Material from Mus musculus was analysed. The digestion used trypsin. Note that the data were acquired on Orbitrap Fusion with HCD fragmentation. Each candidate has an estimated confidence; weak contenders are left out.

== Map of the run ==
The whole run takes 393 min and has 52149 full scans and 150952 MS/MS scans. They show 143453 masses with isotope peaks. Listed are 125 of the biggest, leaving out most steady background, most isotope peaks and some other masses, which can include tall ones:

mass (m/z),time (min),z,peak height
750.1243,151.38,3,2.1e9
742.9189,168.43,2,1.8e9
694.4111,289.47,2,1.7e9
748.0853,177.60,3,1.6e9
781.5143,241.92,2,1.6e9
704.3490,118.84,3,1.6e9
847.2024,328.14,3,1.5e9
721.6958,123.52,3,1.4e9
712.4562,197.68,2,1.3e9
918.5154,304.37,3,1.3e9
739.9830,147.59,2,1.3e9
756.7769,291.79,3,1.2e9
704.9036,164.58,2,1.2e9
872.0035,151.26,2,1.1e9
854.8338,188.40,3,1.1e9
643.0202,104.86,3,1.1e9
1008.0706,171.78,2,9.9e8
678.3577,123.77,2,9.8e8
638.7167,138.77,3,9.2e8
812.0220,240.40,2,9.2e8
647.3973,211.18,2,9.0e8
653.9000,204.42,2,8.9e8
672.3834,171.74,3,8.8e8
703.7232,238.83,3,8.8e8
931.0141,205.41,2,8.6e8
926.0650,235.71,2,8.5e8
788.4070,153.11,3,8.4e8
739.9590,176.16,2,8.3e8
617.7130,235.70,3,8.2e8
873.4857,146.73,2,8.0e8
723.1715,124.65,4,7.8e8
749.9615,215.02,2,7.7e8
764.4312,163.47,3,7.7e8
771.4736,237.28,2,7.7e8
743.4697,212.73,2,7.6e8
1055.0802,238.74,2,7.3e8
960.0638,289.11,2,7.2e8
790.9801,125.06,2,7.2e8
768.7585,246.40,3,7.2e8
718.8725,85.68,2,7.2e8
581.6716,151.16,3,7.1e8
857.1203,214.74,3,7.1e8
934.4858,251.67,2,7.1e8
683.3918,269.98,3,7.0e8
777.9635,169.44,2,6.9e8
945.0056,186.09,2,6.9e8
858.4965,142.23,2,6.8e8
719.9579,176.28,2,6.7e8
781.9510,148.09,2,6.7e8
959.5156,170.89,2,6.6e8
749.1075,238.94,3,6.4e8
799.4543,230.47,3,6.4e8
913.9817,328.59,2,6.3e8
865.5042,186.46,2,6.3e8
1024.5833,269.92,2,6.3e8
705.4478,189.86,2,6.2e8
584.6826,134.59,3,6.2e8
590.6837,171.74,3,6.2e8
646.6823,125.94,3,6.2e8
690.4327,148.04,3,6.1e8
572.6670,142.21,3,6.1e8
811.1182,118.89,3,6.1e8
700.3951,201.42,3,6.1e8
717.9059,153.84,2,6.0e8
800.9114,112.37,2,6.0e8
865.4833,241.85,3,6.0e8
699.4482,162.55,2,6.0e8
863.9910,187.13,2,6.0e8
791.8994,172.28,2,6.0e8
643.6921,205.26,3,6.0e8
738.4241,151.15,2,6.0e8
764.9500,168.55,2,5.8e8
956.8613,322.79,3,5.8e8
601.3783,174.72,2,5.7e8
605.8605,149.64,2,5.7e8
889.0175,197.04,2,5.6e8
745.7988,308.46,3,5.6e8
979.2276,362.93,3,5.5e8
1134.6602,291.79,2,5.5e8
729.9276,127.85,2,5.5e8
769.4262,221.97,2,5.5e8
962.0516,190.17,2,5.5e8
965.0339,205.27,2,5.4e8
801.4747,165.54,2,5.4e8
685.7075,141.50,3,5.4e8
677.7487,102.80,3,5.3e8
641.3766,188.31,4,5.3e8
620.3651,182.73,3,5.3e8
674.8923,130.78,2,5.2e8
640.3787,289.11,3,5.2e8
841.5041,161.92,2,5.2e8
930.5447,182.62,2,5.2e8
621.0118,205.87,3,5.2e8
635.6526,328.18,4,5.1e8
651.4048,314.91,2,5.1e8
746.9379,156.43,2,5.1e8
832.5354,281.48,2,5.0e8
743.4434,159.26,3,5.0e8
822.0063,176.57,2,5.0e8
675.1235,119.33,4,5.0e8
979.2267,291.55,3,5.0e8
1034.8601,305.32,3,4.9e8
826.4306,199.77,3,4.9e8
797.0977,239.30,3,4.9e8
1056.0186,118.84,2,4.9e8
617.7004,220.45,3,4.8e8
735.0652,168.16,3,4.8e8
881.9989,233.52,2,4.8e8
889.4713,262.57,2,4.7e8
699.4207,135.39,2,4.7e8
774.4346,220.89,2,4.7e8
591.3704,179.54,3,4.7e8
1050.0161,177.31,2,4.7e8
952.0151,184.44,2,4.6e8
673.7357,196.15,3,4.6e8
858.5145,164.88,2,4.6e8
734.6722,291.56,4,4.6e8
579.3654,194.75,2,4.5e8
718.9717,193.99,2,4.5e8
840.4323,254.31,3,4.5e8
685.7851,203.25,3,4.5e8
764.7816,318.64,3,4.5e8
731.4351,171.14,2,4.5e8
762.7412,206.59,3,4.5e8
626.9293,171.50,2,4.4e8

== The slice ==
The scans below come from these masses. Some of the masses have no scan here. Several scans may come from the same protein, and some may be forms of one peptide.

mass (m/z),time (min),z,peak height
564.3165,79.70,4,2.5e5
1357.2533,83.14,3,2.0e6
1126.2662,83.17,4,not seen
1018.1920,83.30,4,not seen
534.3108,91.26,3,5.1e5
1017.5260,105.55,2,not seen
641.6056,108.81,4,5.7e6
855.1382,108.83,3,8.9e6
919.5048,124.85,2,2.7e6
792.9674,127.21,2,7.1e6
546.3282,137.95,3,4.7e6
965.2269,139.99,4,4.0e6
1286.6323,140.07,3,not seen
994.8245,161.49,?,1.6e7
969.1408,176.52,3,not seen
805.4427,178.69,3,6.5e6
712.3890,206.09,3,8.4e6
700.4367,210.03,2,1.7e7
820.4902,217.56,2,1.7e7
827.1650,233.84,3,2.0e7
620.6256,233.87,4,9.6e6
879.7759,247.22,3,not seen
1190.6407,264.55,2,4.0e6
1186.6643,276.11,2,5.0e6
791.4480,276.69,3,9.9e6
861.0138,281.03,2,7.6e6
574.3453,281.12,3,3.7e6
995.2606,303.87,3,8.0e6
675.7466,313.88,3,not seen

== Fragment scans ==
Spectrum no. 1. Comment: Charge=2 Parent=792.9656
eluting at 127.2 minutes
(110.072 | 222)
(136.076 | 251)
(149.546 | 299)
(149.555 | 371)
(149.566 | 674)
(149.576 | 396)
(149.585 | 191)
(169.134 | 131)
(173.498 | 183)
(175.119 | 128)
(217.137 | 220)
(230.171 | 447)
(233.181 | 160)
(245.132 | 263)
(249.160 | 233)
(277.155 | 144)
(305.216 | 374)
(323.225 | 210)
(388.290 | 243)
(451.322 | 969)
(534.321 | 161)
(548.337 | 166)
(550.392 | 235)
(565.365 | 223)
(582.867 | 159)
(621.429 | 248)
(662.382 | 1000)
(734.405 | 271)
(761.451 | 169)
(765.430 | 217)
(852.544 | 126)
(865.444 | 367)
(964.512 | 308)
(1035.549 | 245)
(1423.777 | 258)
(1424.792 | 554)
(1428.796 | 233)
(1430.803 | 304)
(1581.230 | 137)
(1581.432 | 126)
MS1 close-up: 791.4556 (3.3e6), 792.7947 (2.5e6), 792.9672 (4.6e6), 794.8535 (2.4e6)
Match: (tmtpro)-GTAAEMVAVK(tmtpro)
Estimated confidence: almost certain
From: Sec1 family domain-containing protein 1 (Scfd1, Q8BRF7)
Peak labels: 305.22 is tag ion | 451.32 is y1 | 534.32 is b3 | 550.39 is y2 | 621.43 is y3 | 734.41 is b5 | 865.44 is b6 | 964.51 is b7 | 1035.55 is b8

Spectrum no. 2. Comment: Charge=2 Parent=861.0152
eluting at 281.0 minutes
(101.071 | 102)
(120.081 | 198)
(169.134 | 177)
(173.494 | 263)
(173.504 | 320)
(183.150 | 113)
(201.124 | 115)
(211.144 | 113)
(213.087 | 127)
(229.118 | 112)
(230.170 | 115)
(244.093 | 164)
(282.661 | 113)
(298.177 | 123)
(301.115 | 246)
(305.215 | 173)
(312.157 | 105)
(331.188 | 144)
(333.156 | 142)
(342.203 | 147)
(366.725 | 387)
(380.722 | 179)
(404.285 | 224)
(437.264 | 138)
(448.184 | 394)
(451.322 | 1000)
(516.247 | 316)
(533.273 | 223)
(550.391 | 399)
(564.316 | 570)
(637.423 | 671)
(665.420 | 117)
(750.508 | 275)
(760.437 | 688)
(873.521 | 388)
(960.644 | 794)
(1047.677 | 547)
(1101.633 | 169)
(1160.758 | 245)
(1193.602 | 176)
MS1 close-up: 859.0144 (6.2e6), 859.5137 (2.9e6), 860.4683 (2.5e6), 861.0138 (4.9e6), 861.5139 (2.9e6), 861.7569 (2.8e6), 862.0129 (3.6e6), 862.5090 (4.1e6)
Match: FGQDIISPLLSVK(tmtpro)
Estimated confidence: almost certain
From: Sec1 family domain-containing protein 1 (Scfd1, Q8BRF7)
Peak labels: 101.07 is immonium Q | 120.08 is immonium F | 183.15 is internal PL-CO | 201.12 is internal IS | 211.14 is internal PL | 229.12 is internal DI | 244.09 is internal QD | 298.18 is internal ISP | 301.12 is internal GQD | 305.22 is tag ion | 333.16 is b3 | 342.20 is internal DII | 448.18 is b4 | 451.32 is y1 | 550.39 is y2 | 637.42 is y3 | 750.51 is y4 | 960.64 is y6 | 1047.68 is y7 | 1160.76 is y8

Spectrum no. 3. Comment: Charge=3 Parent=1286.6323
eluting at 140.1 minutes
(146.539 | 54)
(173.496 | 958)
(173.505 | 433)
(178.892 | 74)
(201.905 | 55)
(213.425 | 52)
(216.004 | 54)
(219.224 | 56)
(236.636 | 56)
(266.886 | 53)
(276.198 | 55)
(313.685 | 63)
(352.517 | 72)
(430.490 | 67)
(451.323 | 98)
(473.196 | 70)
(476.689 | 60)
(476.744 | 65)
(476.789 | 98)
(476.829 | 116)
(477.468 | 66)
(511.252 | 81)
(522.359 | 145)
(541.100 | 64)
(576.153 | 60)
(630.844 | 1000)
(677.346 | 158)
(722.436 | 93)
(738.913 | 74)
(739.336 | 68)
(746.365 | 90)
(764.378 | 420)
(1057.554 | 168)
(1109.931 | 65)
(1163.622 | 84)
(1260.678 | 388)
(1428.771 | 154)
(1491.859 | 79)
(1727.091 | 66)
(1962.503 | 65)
Match: (tmtpro)-GEGESPPVNGTDEAAGATGDAIEPAPPSQEAEAK(tmtpro)
Estimated confidence: highly likely
From: MARCKS-related protein (Marcksl1, P28667)
Peak labels: 451.32 is y1 | 522.36 is y2 | 630.84 is y9^2+ | 677.35 is b4 | 722.44 is y4 | 746.37 is b5-H2O | 764.38 is b5 | 1057.55 is b8 | 1163.62 is y8 | 1260.68 is y9 | 1428.77 is y11

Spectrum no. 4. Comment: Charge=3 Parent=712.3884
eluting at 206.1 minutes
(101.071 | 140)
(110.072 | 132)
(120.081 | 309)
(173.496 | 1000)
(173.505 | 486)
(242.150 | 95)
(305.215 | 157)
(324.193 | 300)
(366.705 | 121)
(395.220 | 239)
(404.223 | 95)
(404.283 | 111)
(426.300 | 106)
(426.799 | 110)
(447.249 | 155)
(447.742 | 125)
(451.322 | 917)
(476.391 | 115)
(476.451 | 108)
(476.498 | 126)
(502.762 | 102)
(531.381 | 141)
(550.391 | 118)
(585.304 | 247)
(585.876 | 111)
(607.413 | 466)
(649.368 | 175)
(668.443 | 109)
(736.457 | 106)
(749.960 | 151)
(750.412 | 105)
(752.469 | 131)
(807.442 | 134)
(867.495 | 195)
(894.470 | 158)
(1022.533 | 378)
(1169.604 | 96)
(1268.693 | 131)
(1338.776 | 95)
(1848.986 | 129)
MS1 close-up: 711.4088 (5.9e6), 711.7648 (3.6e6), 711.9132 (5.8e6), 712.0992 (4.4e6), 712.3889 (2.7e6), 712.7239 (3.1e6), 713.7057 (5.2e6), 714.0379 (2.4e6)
Match: (tmtpro)-VMNTGSQFVMEGVK(tmtpro)
Estimated confidence: almost certain
From: Sec1 family domain-containing protein 1 (Scfd1, Q8BRF7)
Peak labels: 101.07 is immonium Q | 120.08 is immonium F | 305.22 is tag ion | 404.28 is b1 | 451.32 is y1 | 550.39 is y2 | 607.41 is y3 | 649.37 is b3 | 736.46 is y4 | 750.41 is b4 | 807.44 is b5 | 867.50 is y5 | 894.47 is b6 | 1022.53 is b7 | 1169.60 is b8

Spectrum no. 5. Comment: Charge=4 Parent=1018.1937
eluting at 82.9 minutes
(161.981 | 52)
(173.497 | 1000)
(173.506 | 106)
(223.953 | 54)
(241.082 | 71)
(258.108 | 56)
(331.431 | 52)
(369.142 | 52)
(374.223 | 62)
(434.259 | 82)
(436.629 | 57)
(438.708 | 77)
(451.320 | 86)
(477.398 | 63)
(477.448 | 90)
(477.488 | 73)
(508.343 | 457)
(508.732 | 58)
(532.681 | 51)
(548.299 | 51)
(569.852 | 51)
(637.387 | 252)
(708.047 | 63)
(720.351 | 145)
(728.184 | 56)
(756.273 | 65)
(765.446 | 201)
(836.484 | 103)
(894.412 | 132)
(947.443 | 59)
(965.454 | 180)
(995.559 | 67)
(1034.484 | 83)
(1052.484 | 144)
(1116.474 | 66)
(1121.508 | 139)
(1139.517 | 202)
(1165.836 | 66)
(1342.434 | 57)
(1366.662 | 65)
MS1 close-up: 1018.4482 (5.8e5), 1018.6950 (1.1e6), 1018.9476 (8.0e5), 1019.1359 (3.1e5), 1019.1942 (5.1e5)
Match: (tmtpro)-EGGGDSSASSPTEEEQEQGEMSAC(cam)SDEGTAQEGK(tmtpro)
Estimated confidence: highly likely
From: MARCKS-related protein (Marcksl1, P28667)
Peak labels: 258.11 is internal EQ | 374.22 is y4-H2O^2+ | 434.26 is b1 | 451.32 is y1 | 508.34 is y2 | 548.30 is b3 | 637.39 is y3 | 720.35 is b5 | 765.45 is y4 | 836.48 is y5 | 894.41 is b7 | 947.44 is b8-H2O | 965.45 is b8 | 1034.48 is b9-H2O | 1052.48 is b9 | 1121.51 is b10-H2O | 1139.52 is b10

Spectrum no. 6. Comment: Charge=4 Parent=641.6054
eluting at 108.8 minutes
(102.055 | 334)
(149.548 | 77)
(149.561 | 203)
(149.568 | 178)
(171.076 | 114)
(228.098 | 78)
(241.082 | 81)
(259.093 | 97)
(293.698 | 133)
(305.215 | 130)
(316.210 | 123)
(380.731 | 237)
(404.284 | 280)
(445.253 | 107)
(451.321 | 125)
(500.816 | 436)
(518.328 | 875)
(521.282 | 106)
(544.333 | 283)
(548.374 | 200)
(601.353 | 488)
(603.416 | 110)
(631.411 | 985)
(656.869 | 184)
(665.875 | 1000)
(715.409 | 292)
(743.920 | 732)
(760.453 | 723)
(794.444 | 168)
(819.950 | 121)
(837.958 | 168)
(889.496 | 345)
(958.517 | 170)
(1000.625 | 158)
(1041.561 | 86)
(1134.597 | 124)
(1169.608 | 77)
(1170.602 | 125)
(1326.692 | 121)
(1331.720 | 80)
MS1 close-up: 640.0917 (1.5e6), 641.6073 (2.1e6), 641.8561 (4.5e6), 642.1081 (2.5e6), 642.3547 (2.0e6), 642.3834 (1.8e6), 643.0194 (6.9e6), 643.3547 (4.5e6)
Match: (tmtpro)-VNLEESTGVENSPAGARPK(tmtpro)
Estimated confidence: almost certain
From: Sec1 family domain-containing protein 1 (Scfd1, Q8BRF7)
Peak labels: 102.06 is immonium E | 241.08 is internal EE-H2O | 259.09 is internal EE | 305.22 is tag ion | 404.28 is b1 | 451.32 is y1 | 500.82 is y7^2+ | 518.33 is b2 | 544.33 is y8^2+ | 548.37 is y2 | 601.35 is y9^2+ | 603.42 is a3 | 631.41 is b3 | 656.87 is y10-H2O^2+ | 665.88 is y10^2+ | 715.41 is y11^2+ | 743.92 is y12^2+ | 760.45 is b4 | 794.44 is y13^2+ | 837.96 is y14^2+ | 889.50 is b5 | 958.52 is b6-H2O | 1000.63 is y7 | 1134.60 is b8

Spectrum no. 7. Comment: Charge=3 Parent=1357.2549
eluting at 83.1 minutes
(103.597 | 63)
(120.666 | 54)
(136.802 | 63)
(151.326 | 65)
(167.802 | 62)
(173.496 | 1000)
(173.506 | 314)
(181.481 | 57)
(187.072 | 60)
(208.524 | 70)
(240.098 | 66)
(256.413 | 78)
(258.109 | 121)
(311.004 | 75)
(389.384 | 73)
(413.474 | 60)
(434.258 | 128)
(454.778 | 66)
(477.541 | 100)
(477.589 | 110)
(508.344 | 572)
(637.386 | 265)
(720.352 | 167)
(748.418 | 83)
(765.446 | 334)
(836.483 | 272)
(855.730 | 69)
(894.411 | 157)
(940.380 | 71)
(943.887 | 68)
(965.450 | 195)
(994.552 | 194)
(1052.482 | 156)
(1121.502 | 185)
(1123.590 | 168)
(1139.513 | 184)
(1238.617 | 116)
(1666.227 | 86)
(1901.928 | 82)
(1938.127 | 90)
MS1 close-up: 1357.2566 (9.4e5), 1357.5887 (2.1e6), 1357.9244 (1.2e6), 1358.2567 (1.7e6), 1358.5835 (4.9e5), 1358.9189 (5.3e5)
Same neutral mass as scan 5, in a different charge state and at about the same time. Recurring here: scan 5's b7, b8, b9, b10, y2, y3, y4 and y5.
Match: (tmtpro)-EGGGDSSASSPTEEEQEQGEMSAC(cam)SDEGTAQEGK(tmtpro)
Estimated confidence: highly likely
From: MARCKS-related protein (Marcksl1, P28667)
Peak labels: 187.07 is internal GE | 240.10 is internal EQ-H2O | 258.11 is internal EQ | 434.26 is b1 | 508.34 is y2 | 637.39 is y3 | 720.35 is b5 | 748.42 is y4-NH3 | 765.45 is y4 | 836.48 is y5 | 894.41 is b7 | 965.45 is b8 | 994.55 is y7 | 1052.48 is b9 | 1121.50 is b10-H2O | 1123.59 is y8 | 1139.51 is b10 | 1238.62 is y9

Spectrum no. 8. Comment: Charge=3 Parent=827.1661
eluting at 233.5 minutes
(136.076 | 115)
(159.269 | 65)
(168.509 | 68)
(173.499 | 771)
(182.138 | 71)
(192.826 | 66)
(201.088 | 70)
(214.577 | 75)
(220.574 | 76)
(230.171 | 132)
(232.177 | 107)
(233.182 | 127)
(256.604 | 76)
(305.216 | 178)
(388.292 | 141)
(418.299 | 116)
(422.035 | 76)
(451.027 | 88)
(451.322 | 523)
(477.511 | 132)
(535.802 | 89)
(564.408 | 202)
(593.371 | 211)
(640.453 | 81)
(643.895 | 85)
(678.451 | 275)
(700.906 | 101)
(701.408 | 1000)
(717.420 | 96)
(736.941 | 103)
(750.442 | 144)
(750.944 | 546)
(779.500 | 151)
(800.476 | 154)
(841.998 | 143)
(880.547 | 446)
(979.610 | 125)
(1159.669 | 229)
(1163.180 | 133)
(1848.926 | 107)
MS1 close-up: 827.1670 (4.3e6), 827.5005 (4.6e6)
Match: (tmtpro)-FK(tmtpro)GPFTDVVTTNLK(tmtpro)
Estimated confidence: almost certain
From: Vesicle-associated membrane protein-associated protein A (Vapa, Q9WV55)
Peak labels: 305.22 is tag ion | 451.32 is y1 | 564.41 is y2 | 593.37 is b5^2+ | 643.90 is b6^2+ | 678.45 is y3 | 701.41 is b7^2+ | 750.94 is b8^2+ | 779.50 is y4 | 800.48 is b9^2+ | 842.00 is b10-H2O^2+ | 880.55 is y5 | 979.61 is y6

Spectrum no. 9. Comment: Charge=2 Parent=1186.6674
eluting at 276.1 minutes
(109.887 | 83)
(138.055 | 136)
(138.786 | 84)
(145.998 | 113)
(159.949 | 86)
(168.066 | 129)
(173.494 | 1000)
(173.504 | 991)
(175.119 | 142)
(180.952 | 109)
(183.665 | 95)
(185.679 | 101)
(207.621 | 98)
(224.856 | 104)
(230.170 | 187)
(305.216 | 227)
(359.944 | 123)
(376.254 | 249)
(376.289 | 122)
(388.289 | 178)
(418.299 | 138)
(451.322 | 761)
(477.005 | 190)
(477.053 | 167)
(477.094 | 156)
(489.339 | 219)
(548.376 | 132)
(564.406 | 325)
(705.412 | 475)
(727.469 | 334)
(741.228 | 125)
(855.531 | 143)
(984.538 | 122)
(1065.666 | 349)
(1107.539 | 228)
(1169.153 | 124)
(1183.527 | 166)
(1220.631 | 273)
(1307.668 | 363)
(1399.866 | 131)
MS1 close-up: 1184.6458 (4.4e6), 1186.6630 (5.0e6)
Match: (tmtpro)-ALTDAGC(cam)NLSPLQYIK(tmtpro)
Estimated confidence: almost certain
From: Sec1 family domain-containing protein 1 (Scfd1, Q8BRF7)
Peak labels: 305.22 is tag ion | 376.25 is b1 | 451.32 is y1 | 489.34 is b2 | 564.41 is y2 | 705.41 is b4 | 727.47 is y3 | 855.53 is y4 | 1065.67 is y6 | 1107.54 is b8 | 1220.63 is b9 | 1307.67 is b10

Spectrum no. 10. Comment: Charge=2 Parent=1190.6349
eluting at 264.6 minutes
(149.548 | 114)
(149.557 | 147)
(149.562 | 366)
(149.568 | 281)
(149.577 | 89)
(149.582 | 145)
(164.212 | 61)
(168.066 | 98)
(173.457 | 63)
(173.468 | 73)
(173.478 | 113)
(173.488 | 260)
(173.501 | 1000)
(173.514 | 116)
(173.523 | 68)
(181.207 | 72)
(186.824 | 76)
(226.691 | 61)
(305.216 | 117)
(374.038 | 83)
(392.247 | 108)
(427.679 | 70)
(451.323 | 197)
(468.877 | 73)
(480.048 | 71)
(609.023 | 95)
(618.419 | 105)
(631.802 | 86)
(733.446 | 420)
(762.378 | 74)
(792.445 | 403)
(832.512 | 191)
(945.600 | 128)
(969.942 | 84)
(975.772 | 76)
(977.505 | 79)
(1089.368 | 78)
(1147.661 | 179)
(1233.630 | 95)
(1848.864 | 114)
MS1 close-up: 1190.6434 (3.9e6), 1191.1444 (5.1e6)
Match: (tmtpro)-SLLDVISDPDAGTPEDK(tmtpro)
Estimated confidence: highly likely
From: Sec1 family domain-containing protein 1 (Scfd1, Q8BRF7)
Peak labels: 305.22 is tag ion | 392.25 is b1 | 451.32 is y1 | 618.42 is b3 | 733.45 is b4 | 792.45 is y4 | 832.51 is b5 | 945.60 is b6 | 1147.66 is b8 | 1233.63 is y9

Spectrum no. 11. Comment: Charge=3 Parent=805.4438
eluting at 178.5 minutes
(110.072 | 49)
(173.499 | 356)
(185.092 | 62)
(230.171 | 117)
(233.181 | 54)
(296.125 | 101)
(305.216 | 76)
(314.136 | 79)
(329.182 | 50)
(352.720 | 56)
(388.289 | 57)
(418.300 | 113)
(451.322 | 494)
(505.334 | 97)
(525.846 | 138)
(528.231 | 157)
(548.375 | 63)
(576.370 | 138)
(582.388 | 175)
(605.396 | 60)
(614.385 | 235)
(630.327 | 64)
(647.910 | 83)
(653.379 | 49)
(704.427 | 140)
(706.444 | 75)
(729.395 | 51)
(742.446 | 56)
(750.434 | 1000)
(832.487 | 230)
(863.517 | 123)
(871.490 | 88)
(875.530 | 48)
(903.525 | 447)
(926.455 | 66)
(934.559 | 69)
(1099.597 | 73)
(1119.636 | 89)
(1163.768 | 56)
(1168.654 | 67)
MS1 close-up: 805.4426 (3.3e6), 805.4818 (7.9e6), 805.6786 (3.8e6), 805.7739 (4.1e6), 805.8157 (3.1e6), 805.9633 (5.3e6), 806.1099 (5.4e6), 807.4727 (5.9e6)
Match: (tmtpro)-ISAQQAPSEVDLEQYK(tmtpro)
Estimated confidence: almost certain
From: Sec1 family domain-containing protein 1 (Scfd1, Q8BRF7)
Peak labels: 296.13 is internal PSE-H2O | 305.22 is tag ion | 314.14 is internal PSE | 418.30 is b1 | 451.32 is y1 | 505.33 is b2 | 528.23 is internal PSEVD | 548.38 is a3 | 576.37 is b3 | 614.39 is y2 | 704.43 is b4 | 742.45 is y3 | 832.49 is b5 | 871.49 is y4 | 875.53 is a6 | 903.53 is b6 | 1099.60 is y6

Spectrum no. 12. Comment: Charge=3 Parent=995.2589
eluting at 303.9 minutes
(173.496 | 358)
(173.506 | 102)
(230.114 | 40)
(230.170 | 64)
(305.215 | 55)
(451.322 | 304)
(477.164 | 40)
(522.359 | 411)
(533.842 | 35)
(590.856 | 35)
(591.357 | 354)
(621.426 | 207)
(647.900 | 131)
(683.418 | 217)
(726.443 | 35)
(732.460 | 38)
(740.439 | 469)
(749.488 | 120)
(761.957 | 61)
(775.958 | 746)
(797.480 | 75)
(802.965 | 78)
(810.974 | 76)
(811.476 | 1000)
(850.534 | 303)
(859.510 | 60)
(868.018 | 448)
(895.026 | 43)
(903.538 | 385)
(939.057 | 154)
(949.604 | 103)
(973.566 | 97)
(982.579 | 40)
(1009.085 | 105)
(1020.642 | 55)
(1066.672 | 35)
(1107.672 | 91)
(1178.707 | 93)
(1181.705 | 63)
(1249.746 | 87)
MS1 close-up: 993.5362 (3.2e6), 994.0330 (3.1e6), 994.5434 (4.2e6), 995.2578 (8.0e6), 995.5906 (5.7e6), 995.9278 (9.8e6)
Match: (tmtpro)-SK(tmtpro)LEDIANAALAASAVTQVAK(tmtpro)
Estimated confidence: almost certain
From: Sec1 family domain-containing protein 1 (Scfd1, Q8BRF7)
Peak labels: 230.11 is internal TQ | 305.22 is tag ion | 451.32 is y1 | 522.36 is y2 | 533.84 is b4^2+ | 591.36 is b5^2+ | 621.43 is y3 | 647.90 is b6^2+ | 683.42 is b7^2+ | 732.46 is y4-NH3 | 740.44 is b8^2+ | 749.49 is y4 | 775.96 is b9^2+ | 802.97 is b10-NH3^2+ | 811.48 is b10^2+ | 850.53 is y5 | 859.51 is b11-NH3^2+ | 868.02 is b11^2+ | 895.03 is b12-NH3^2+ | 903.54 is b12^2+ | 939.06 is b13^2+ | 949.60 is y6 | 973.57 is b14-H2O^2+ | 982.58 is b14^2+ | 1009.09 is b15-H2O^2+ | 1020.64 is y7 | 1066.67 is b4 | 1107.67 is y8 | 1178.71 is y9 | 1181.71 is b5 | 1249.75 is y10

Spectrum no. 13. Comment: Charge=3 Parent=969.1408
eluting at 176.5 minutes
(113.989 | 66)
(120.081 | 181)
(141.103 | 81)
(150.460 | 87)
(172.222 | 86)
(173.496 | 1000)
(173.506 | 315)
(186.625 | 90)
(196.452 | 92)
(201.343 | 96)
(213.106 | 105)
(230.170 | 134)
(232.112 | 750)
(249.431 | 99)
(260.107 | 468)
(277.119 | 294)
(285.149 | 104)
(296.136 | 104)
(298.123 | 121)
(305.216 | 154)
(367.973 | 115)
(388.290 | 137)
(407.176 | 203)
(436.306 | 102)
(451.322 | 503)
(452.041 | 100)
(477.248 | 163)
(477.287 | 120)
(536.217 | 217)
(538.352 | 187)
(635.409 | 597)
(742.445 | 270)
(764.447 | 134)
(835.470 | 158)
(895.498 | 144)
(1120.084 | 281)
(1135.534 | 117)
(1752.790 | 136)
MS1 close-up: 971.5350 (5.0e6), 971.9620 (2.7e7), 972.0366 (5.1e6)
Match: C(cam)VFEMPNENDK(tmtpro)LNDMEPSK(tmtpro)
Estimated confidence: almost certain
From: Vesicle-associated membrane protein-associated protein A (Vapa, Q9WV55)
Peak labels: 120.08 is immonium F | 232.11 is a2 | 260.11 is b2 | 277.12 is internal FE | 305.22 is tag ion | 407.18 is b3 | 451.32 is y1 | 536.22 is b4 | 538.35 is y2 | 635.41 is y3 | 764.45 is y4 | 835.47 is y9^2+ | 895.50 is y5 | 1120.08 is y14^2+

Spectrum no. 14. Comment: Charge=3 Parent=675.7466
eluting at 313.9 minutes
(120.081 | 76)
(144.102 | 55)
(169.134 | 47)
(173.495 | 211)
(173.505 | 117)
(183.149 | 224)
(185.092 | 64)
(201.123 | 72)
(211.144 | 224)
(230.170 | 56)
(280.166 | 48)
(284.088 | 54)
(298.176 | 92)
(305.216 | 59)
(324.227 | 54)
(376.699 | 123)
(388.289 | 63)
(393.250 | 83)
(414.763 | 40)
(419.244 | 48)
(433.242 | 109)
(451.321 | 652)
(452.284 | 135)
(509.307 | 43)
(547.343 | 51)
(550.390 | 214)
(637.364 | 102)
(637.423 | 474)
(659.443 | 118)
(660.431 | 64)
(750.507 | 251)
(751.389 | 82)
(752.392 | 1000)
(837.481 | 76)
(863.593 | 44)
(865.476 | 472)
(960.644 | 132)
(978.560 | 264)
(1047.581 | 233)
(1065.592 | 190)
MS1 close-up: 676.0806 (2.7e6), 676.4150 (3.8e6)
Compared with scan 2, this peptide measures about 304.20 Da heavier. Shared peaks include scan 2's y1, y2, y3, y4 and y6. Moved by the same mass: that scan's b3 to 637.36, b4 to 752.39.
Match: (tmtpro)-FGQDIISPLLSVK(tmtpro)
Estimated confidence: almost certain
From: Sec1 family domain-containing protein 1 (Scfd1, Q8BRF7)
Peak labels: 120.08 is immonium F | 183.15 is internal PL-CO | 185.09 is internal SP | 201.12 is internal IS | 211.14 is internal PL | 280.17 is internal ISP-H2O | 298.18 is internal ISP | 305.22 is tag ion | 324.23 is internal PLL | 451.32 is y1 | 452.28 is b1 | 509.31 is b2 | 550.39 is y2 | 637.36 is b3 | 637.42 is y3 | 750.51 is y4 | 752.39 is b4 | 837.48 is a5 | 863.59 is y5 | 865.48 is b5 | 960.64 is y6 | 978.56 is b6 | 1047.58 is b7-H2O | 1065.59 is b7

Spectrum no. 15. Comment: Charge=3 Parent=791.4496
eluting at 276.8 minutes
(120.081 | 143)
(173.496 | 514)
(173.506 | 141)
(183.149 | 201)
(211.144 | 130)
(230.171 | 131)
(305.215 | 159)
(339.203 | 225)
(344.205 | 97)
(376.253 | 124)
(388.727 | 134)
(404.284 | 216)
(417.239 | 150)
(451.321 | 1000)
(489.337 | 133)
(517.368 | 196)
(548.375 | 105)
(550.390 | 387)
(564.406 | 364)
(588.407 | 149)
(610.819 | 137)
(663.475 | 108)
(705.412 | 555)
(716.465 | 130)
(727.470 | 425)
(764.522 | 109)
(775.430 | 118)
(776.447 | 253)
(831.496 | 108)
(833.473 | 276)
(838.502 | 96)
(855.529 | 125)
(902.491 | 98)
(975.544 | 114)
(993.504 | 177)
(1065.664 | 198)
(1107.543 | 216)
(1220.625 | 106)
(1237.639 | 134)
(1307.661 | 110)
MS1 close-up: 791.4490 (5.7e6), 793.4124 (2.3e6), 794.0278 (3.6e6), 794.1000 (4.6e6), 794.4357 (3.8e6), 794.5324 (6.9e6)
The same neutral mass as scan 9, at another charge. Recurring here: scan 9's b8, b9, b10, y1, y2, y3, y4 and y6.
Match: (tmtpro)-ALTDAGC(cam)NLSPLQYIK(tmtpro)
Estimated confidence: highly likely
From: Sec1 family domain-containing protein 1 (Scfd1, Q8BRF7)
Peak labels: 183.15 is internal PL-CO | 211.14 is internal PL | 305.22 is tag ion | 339.20 is internal PLQ | 376.25 is b1 | 451.32 is y1 | 489.34 is b2 | 564.41 is y2 | 705.41 is b4 | 727.47 is y3 | 776.45 is b5 | 833.47 is b6 | 838.50 is y4-NH3 | 855.53 is y4 | 993.50 is b7 | 1065.66 is y6 | 1107.54 is b8 | 1220.63 is b9 | 1307.66 is b10

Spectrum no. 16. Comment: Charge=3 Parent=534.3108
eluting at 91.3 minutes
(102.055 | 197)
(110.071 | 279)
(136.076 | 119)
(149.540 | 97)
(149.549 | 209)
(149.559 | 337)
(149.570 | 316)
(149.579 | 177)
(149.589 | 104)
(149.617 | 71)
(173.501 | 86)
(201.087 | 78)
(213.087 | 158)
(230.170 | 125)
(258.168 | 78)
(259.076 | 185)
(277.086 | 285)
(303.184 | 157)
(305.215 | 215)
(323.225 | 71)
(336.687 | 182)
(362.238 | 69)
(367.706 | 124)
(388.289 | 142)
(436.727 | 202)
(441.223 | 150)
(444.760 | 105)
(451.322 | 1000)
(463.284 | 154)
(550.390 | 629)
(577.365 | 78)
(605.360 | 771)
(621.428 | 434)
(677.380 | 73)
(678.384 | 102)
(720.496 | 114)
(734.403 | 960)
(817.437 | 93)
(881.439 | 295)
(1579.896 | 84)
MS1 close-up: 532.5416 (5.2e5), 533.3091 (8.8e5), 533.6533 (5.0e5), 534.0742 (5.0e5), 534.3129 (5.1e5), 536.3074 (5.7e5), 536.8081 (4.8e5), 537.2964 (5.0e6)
Compared with scan 1, this peptide measures about 15.99 Da heavier. Recurring here: that scan's b5, y1, y2 and y3. Moved by the same mass: that scan's b6 to 881.44.
Match: (tmtpro)-GTAAEM(ox)VAVK(tmtpro)
Estimated confidence: almost certain
From: Sec1 family domain-containing protein 1 (Scfd1, Q8BRF7)
Peak labels: 102.06 is immonium E | 201.09 is internal AE | 259.08 is internal EM(ox)-H2O | 277.09 is internal EM(ox) | 305.22 is tag ion | 362.24 is b1 | 451.32 is y1 | 463.28 is b2 | 550.39 is y2 | 577.37 is a4 | 605.36 is b4 | 621.43 is y3 | 720.50 is y4 | 734.40 is b5 | 817.44 is b6-CH4SO | 881.44 is b6

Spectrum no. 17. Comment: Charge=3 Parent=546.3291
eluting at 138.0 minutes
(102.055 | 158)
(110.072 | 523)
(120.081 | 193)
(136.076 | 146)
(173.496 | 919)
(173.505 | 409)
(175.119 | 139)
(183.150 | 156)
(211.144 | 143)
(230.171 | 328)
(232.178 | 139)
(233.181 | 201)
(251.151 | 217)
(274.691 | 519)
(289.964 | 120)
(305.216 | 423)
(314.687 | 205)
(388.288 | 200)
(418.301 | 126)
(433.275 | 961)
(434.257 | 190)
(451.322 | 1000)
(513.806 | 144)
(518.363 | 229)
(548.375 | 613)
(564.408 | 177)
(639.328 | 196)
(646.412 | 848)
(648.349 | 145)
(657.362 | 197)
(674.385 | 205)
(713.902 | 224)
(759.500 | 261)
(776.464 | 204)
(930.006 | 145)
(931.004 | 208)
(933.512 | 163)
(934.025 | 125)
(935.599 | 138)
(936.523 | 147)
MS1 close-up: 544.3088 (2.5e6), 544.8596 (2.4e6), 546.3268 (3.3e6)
Match: (tmtpro)-ELVLESNPK(tmtpro)
Estimated confidence: about even
From: DNA repair endonuclease XPF (Ercc4, Q9QZD4), if the peptide is right
Peak labels: 102.06 is immonium E | 274.69 is y2^2+ | 305.22 is tag ion | 434.26 is b1 | 451.32 is y1 | 548.38 is y2 | 646.41 is b3 | 759.50 is b4

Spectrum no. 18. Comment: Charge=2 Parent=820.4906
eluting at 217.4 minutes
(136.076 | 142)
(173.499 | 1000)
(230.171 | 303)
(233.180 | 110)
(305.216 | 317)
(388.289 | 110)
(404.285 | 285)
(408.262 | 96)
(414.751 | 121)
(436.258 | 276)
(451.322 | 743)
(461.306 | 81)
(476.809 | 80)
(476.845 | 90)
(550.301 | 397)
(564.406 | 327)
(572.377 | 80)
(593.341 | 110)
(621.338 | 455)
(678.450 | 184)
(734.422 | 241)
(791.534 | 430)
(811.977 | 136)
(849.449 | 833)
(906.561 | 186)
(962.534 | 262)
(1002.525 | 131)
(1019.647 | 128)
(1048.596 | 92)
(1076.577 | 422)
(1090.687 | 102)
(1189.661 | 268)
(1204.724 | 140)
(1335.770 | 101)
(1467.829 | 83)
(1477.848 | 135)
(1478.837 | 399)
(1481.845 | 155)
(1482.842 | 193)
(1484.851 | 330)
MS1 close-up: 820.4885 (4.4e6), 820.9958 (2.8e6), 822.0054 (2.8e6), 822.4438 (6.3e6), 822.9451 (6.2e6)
Match: (tmtpro)-MNALDLNLK(tmtpro)
Estimated confidence: almost certain
From: Heme oxygenase 2 (Hmox2, O70252)
Peak labels: 305.22 is tag ion | 408.26 is a1 | 436.26 is b1 | 451.32 is y1 | 550.30 is b2 | 564.41 is y2 | 593.34 is a3 | 621.34 is b3 | 678.45 is y3 | 734.42 is b4 | 791.53 is y4 | 811.98 is p-NH3^2+ | 849.45 is b5 | 906.56 is y5 | 962.53 is b6 | 1019.65 is y6 | 1076.58 is b7 | 1090.69 is y7 | 1189.66 is b8 | 1204.72 is y8

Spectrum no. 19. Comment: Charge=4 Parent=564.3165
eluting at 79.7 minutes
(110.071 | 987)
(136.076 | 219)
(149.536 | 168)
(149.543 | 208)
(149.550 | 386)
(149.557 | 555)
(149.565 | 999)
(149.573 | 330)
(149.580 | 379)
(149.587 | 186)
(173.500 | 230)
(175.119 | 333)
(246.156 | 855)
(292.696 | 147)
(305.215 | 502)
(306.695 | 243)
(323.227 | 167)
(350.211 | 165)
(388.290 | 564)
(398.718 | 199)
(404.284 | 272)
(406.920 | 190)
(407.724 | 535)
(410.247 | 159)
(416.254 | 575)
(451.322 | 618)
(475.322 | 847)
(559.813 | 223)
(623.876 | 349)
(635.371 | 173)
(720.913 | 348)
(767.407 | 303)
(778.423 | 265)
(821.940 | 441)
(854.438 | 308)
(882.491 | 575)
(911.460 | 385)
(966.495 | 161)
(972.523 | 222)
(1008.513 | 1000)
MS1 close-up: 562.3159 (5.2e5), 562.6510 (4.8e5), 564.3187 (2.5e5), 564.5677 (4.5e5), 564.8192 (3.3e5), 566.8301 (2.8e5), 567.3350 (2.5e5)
Match: (tmtpro)-VAHSDK(tmtpro)PGSTSAVSFR
Estimated confidence: almost certain
From: Vesicle-associated membrane protein-associated protein A (Vapa, Q9WV55)
Peak labels: 110.07 is immonium H | 175.12 is y1 | 305.22 is tag ion | 306.70 is b3^2+ | 350.21 is b4^2+ | 398.72 is b5-H2O^2+ | 404.28 is b1 | 407.72 is b5^2+ | 416.25 is b6^3+ | 475.32 is b2 | 559.81 is p-H2O^4+ | 623.88 is b6^2+ | 635.37 is internal SDK(tmtpro) | 720.91 is y11^2+ | 767.41 is y7 | 778.42 is y12^2+ | 821.94 is y13^2+ | 854.44 is y8 | 911.46 is y9 | 1008.51 is y10

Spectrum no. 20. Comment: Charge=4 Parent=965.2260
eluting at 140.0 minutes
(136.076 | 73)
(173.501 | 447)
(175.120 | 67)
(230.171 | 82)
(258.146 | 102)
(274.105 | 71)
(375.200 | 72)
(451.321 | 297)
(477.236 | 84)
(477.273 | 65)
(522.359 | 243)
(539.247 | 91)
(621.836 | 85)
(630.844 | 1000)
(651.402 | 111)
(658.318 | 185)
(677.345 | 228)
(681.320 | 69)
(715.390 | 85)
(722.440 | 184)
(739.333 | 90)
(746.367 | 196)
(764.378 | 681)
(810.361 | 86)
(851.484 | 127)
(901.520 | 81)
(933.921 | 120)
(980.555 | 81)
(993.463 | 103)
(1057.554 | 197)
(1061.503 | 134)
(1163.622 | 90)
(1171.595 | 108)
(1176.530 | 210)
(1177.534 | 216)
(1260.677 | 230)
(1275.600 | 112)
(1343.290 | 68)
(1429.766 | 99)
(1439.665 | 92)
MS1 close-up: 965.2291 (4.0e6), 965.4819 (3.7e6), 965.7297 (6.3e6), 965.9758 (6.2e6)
Same neutral mass as scan 3, at another charge and at about the same time. The peaks in common include scan 3's b5, b8, y1, y2, y4, y8, y9 and y9^2+.
Match: (tmtpro)-GEGESPPVNGTDEAAGATGDAIEPAPPSQEAEAK(tmtpro)
Estimated confidence: highly likely
From: MARCKS-related protein (Marcksl1, P28667)
Peak labels: 274.11 is internal GES | 451.32 is y1 | 522.36 is y2 | 539.25 is internal PPSQE | 621.84 is y9-H2O^2+ | 630.84 is y9^2+ | 651.40 is y3 | 677.35 is b4 | 722.44 is y4 | 746.37 is b5-H2O | 764.38 is b5 | 851.48 is y5 | 1057.55 is b8 | 1163.62 is y8 | 1171.60 is b9 | 1260.68 is y9

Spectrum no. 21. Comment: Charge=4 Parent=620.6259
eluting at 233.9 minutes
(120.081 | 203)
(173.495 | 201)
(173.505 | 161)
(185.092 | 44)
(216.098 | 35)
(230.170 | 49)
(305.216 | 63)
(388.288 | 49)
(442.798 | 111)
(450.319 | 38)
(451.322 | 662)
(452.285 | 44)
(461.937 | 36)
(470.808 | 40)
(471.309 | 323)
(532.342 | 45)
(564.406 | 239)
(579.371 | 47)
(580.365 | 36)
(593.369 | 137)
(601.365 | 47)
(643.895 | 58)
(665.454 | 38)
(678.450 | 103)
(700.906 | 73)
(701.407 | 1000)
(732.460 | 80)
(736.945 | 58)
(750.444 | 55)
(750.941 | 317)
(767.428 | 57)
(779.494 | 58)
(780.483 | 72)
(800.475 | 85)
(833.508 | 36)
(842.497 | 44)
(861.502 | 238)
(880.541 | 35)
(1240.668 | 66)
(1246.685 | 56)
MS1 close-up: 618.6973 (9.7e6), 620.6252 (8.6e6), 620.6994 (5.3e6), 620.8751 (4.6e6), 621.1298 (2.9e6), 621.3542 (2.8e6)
Same neutral mass as scan 8, at another charge and at about the same time. The peaks in common include scan 8's b7^2+, b8^2+, b9^2+, y1, y2, y3, y4 and y5.
Match: (tmtpro)-FK(tmtpro)GPFTDVVTTNLK(tmtpro)
Estimated confidence: almost certain
From: Vesicle-associated membrane protein-associated protein A (Vapa, Q9WV55)
Peak labels: 120.08 is immonium F | 216.10 is internal TN | 305.22 is tag ion | 442.80 is b2^2+ | 451.32 is y1 | 452.29 is b1 | 471.31 is b3^2+ | 564.41 is y2 | 593.37 is b5^2+ | 643.90 is b6^2+ | 678.45 is y3 | 701.41 is b7^2+ | 750.94 is b8^2+ | 779.49 is y4 | 800.48 is b9^2+ | 880.54 is y5
Probable co-eluting peptide: (tmtpro)-LNSIEFADTIK(tmtpro) (3+, m/z 620.36): 532.34 is b2 | 665.45 is y3 | 732.46 is b4 | 780.48 is y4 | 861.50 is b5

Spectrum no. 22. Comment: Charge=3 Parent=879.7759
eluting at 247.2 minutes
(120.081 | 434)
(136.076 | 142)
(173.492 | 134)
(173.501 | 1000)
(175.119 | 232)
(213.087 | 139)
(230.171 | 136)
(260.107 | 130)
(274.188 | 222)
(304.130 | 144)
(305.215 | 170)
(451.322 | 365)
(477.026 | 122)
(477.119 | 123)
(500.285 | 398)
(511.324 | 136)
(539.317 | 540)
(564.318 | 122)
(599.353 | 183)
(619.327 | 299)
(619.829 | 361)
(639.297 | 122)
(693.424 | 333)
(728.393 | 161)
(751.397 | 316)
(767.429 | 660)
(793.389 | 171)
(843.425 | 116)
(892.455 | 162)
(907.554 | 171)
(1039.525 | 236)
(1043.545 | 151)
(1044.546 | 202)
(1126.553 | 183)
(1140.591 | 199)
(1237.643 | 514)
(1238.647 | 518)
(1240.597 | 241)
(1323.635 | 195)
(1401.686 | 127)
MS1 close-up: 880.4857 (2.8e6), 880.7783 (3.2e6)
Match: (tmtpro)-SFPDQFSTGEPPSLDEVPEVR
Estimated confidence: almost certain
From: Carboxypeptidase D (Cpd, O89001)
Peak labels: 120.08 is immonium F | 175.12 is y1 | 274.19 is y2 | 305.22 is tag ion | 500.29 is y4 | 511.32 is a2 | 539.32 is b2 | 599.35 is y5 | 619.33 is y11^2+ | 619.83 is y11^2+ isotope | 639.30 is internal PPSLDE | 728.39 is y6 | 751.40 is b4 | 843.43 is y7 | 1043.55 is y9 | 1140.59 is y10 | 1237.64 is y11 | 1238.65 is y11 isotope

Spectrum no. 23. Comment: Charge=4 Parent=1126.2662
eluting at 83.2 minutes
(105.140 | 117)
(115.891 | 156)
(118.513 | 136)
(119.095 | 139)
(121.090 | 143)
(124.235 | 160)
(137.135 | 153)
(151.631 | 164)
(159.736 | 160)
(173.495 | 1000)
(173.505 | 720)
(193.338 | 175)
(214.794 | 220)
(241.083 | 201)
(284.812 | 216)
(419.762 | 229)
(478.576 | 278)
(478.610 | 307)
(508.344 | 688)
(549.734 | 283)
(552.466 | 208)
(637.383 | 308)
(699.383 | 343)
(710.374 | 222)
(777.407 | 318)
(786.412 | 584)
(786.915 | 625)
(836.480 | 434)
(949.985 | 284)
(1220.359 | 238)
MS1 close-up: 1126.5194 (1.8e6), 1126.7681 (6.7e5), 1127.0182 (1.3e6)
Against scan 5, the neutral mass is about 432.29 Da heavier. Recurring here: scan 5's y2, y3 and y5.
Match: (tmtpro)-K(tmtpro)EGGGDSSASSPTEEEQEQGEMSAC(cam)SDEGTAQEGK(tmtpro)
Estimated confidence: about even
From: MARCKS-related protein (Marcksl1, P28667), if the peptide is right
Peak labels: 508.34 is y2 | 637.38 is y3 | 699.38 is b9^2+ | 777.41 is b11-H2O^2+ | 786.41 is b11^2+ | 786.92 is b11^2+ isotope | 836.48 is y5 | 949.99 is b14^2+

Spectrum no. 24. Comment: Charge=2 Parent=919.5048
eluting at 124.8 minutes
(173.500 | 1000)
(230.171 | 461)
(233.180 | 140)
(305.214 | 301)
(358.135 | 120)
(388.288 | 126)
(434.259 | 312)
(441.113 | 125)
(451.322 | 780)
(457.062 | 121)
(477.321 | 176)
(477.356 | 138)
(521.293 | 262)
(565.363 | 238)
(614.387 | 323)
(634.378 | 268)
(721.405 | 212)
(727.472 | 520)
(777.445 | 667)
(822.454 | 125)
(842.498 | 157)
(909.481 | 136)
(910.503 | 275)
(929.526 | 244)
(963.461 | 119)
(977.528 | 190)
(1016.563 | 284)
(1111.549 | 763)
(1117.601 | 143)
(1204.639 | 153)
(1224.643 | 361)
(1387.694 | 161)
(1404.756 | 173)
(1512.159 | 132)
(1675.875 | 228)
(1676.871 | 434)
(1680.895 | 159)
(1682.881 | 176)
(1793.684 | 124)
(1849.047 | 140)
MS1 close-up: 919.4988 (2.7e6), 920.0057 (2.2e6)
Match: (tmtpro)-ESLSTSSDLYK(tmtpro)
Estimated confidence: almost certain
From: Pumilio homolog 2 (Pum2, Q80U58)
Peak labels: 305.21 is tag ion | 434.26 is b1 | 451.32 is y1 | 521.29 is b2 | 614.39 is y2 | 634.38 is b3 | 721.41 is b4 | 727.47 is y3 | 822.45 is b5 | 842.50 is y4 | 909.48 is b6 | 910.50 is p-H2O^2+ | 929.53 is y5 | 1016.56 is y6 | 1111.55 is b8 | 1117.60 is y7 | 1204.64 is y8 | 1224.64 is b9 | 1387.69 is b10 | 1404.76 is y10

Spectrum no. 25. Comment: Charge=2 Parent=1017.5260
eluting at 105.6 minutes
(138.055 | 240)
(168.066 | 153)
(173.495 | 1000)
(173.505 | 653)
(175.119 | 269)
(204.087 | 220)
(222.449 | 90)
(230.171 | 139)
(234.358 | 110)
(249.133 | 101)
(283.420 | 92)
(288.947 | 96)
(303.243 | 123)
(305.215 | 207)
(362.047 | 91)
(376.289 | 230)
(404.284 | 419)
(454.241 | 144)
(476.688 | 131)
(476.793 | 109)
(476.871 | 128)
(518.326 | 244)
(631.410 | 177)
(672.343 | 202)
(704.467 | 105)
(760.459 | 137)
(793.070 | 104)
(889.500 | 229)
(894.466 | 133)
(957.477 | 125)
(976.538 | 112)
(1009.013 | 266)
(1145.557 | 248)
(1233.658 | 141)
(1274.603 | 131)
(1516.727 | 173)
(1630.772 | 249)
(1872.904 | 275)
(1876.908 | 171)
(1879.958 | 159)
Relative to scan 6, the neutral mass is about 529.36 Da lighter. The peaks in common include that scan's b1, b2, b3, b4 and b5.
Match: (tmtpro)-VNLEESTGVENSPAGAR
Estimated confidence: almost certain
From: Sec1 family domain-containing protein 1 (Scfd1, Q8BRF7)
Peak labels: 175.12 is y1 | 305.22 is tag ion | 376.29 is a1 | 404.28 is b1 | 454.24 is y5-NH3 | 518.33 is b2 | 631.41 is b3 | 672.34 is y7 | 760.46 is b4 | 889.50 is b5 | 957.48 is y10 | 976.54 is b6 | 1009.01 is p-NH3^2+ | 1145.56 is y12 | 1233.66 is b9 | 1274.60 is y13 | 1516.73 is y15 | 1630.77 is y16

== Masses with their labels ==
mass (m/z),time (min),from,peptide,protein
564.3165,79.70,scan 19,(tmtpro)-VAHSDK(tmtpro)PGSTSAVSFR,Vapa
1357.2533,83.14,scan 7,(tmtpro)-EGGGDSSASSPTEEEQEQGEMSAC(cam)SDEGTAQEGK(tmtpro),Marcksl1
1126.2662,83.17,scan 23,(tmtpro)-K(tmtpro)EGGGDSSASSPTEEEQEQGEMSAC(cam)SDEGTAQEGK(tmtpro) (uncertain),"Marcksl1, if the peptide is right"
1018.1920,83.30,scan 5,(tmtpro)-EGGGDSSASSPTEEEQEQGEMSAC(cam)SDEGTAQEGK(tmtpro),Marcksl1
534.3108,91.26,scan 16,(tmtpro)-GTAAEM(ox)VAVK(tmtpro),Scfd1
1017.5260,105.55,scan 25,(tmtpro)-VNLEESTGVENSPAGAR,Scfd1
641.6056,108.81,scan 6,(tmtpro)-VNLEESTGVENSPAGARPK(tmtpro),Scfd1
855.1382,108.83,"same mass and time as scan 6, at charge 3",(tmtpro)-VNLEESTGVENSPAGARPK(tmtpro),Scfd1
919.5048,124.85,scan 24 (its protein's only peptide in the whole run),(tmtpro)-ESLSTSSDLYK(tmtpro),Pum2 (rests on one peptide)
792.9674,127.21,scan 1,(tmtpro)-GTAAEMVAVK(tmtpro),Scfd1
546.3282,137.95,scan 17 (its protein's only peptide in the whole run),(tmtpro)-ELVLESNPK(tmtpro) (uncertain),"Ercc4, if the peptide is right (rests on one peptide)"
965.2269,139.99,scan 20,(tmtpro)-GEGESPPVNGTDEAAGATGDAIEPAPPSQEAEAK(tmtpro),Marcksl1
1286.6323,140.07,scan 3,(tmtpro)-GEGESPPVNGTDEAAGATGDAIEPAPPSQEAEAK(tmtpro),Marcksl1
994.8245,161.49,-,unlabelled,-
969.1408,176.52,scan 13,C(cam)VFEMPNENDK(tmtpro)LNDMEPSK(tmtpro),Vapa
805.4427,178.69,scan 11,(tmtpro)-ISAQQAPSEVDLEQYK(tmtpro),Scfd1
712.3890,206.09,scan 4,(tmtpro)-VMNTGSQFVMEGVK(tmtpro),Scfd1
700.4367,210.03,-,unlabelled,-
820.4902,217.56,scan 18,(tmtpro)-MNALDLNLK(tmtpro),Hmox2
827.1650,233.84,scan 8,(tmtpro)-FK(tmtpro)GPFTDVVTTNLK(tmtpro),Vapa
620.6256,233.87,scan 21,(tmtpro)-FK(tmtpro)GPFTDVVTTNLK(tmtpro),Vapa
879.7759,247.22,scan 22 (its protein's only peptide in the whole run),(tmtpro)-SFPDQFSTGEPPSLDEVPEVR,Cpd (rests on one peptide)
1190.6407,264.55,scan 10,(tmtpro)-SLLDVISDPDAGTPEDK(tmtpro),Scfd1
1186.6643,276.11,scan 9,(tmtpro)-ALTDAGC(cam)NLSPLQYIK(tmtpro),Scfd1
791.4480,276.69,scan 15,(tmtpro)-ALTDAGC(cam)NLSPLQYIK(tmtpro),Scfd1
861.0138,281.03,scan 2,FGQDIISPLLSVK(tmtpro),Scfd1
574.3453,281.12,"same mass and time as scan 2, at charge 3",FGQDIISPLLSVK(tmtpro),Scfd1
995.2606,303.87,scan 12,(tmtpro)-SK(tmtpro)LEDIANAALAASAVTQVAK(tmtpro),Scfd1
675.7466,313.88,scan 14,(tmtpro)-FGQDIISPLLSVK(tmtpro),Scfd1

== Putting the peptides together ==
- Scans 1, 2, 4, 6, 9, 10, 11, 12, 14, 15, 16 and 25: 9 peptides of Sec1 family domain-containing protein 1 (Scfd1, Q8BRF7). These scans cover residues 48-60, 122-142, 212-221, 289-307, 434-450, 459-474, 476-491 and 520-533 of its 639 residues.
- Scans 3, 5, 7 and 20: 2 peptides of MARCKS-related protein (Marcksl1, P28667). These scans cover residues 44-77 and 111-144 of its 200 residues. Scan 23 may belong here too.
- Scans 8, 13, 19 and 21: 3 peptides of Vesicle-associated membrane protein-associated protein A (Vapa, Q9WV55). These scans cover residues 25-38, 128-146 and 206-221 of its 249 residues.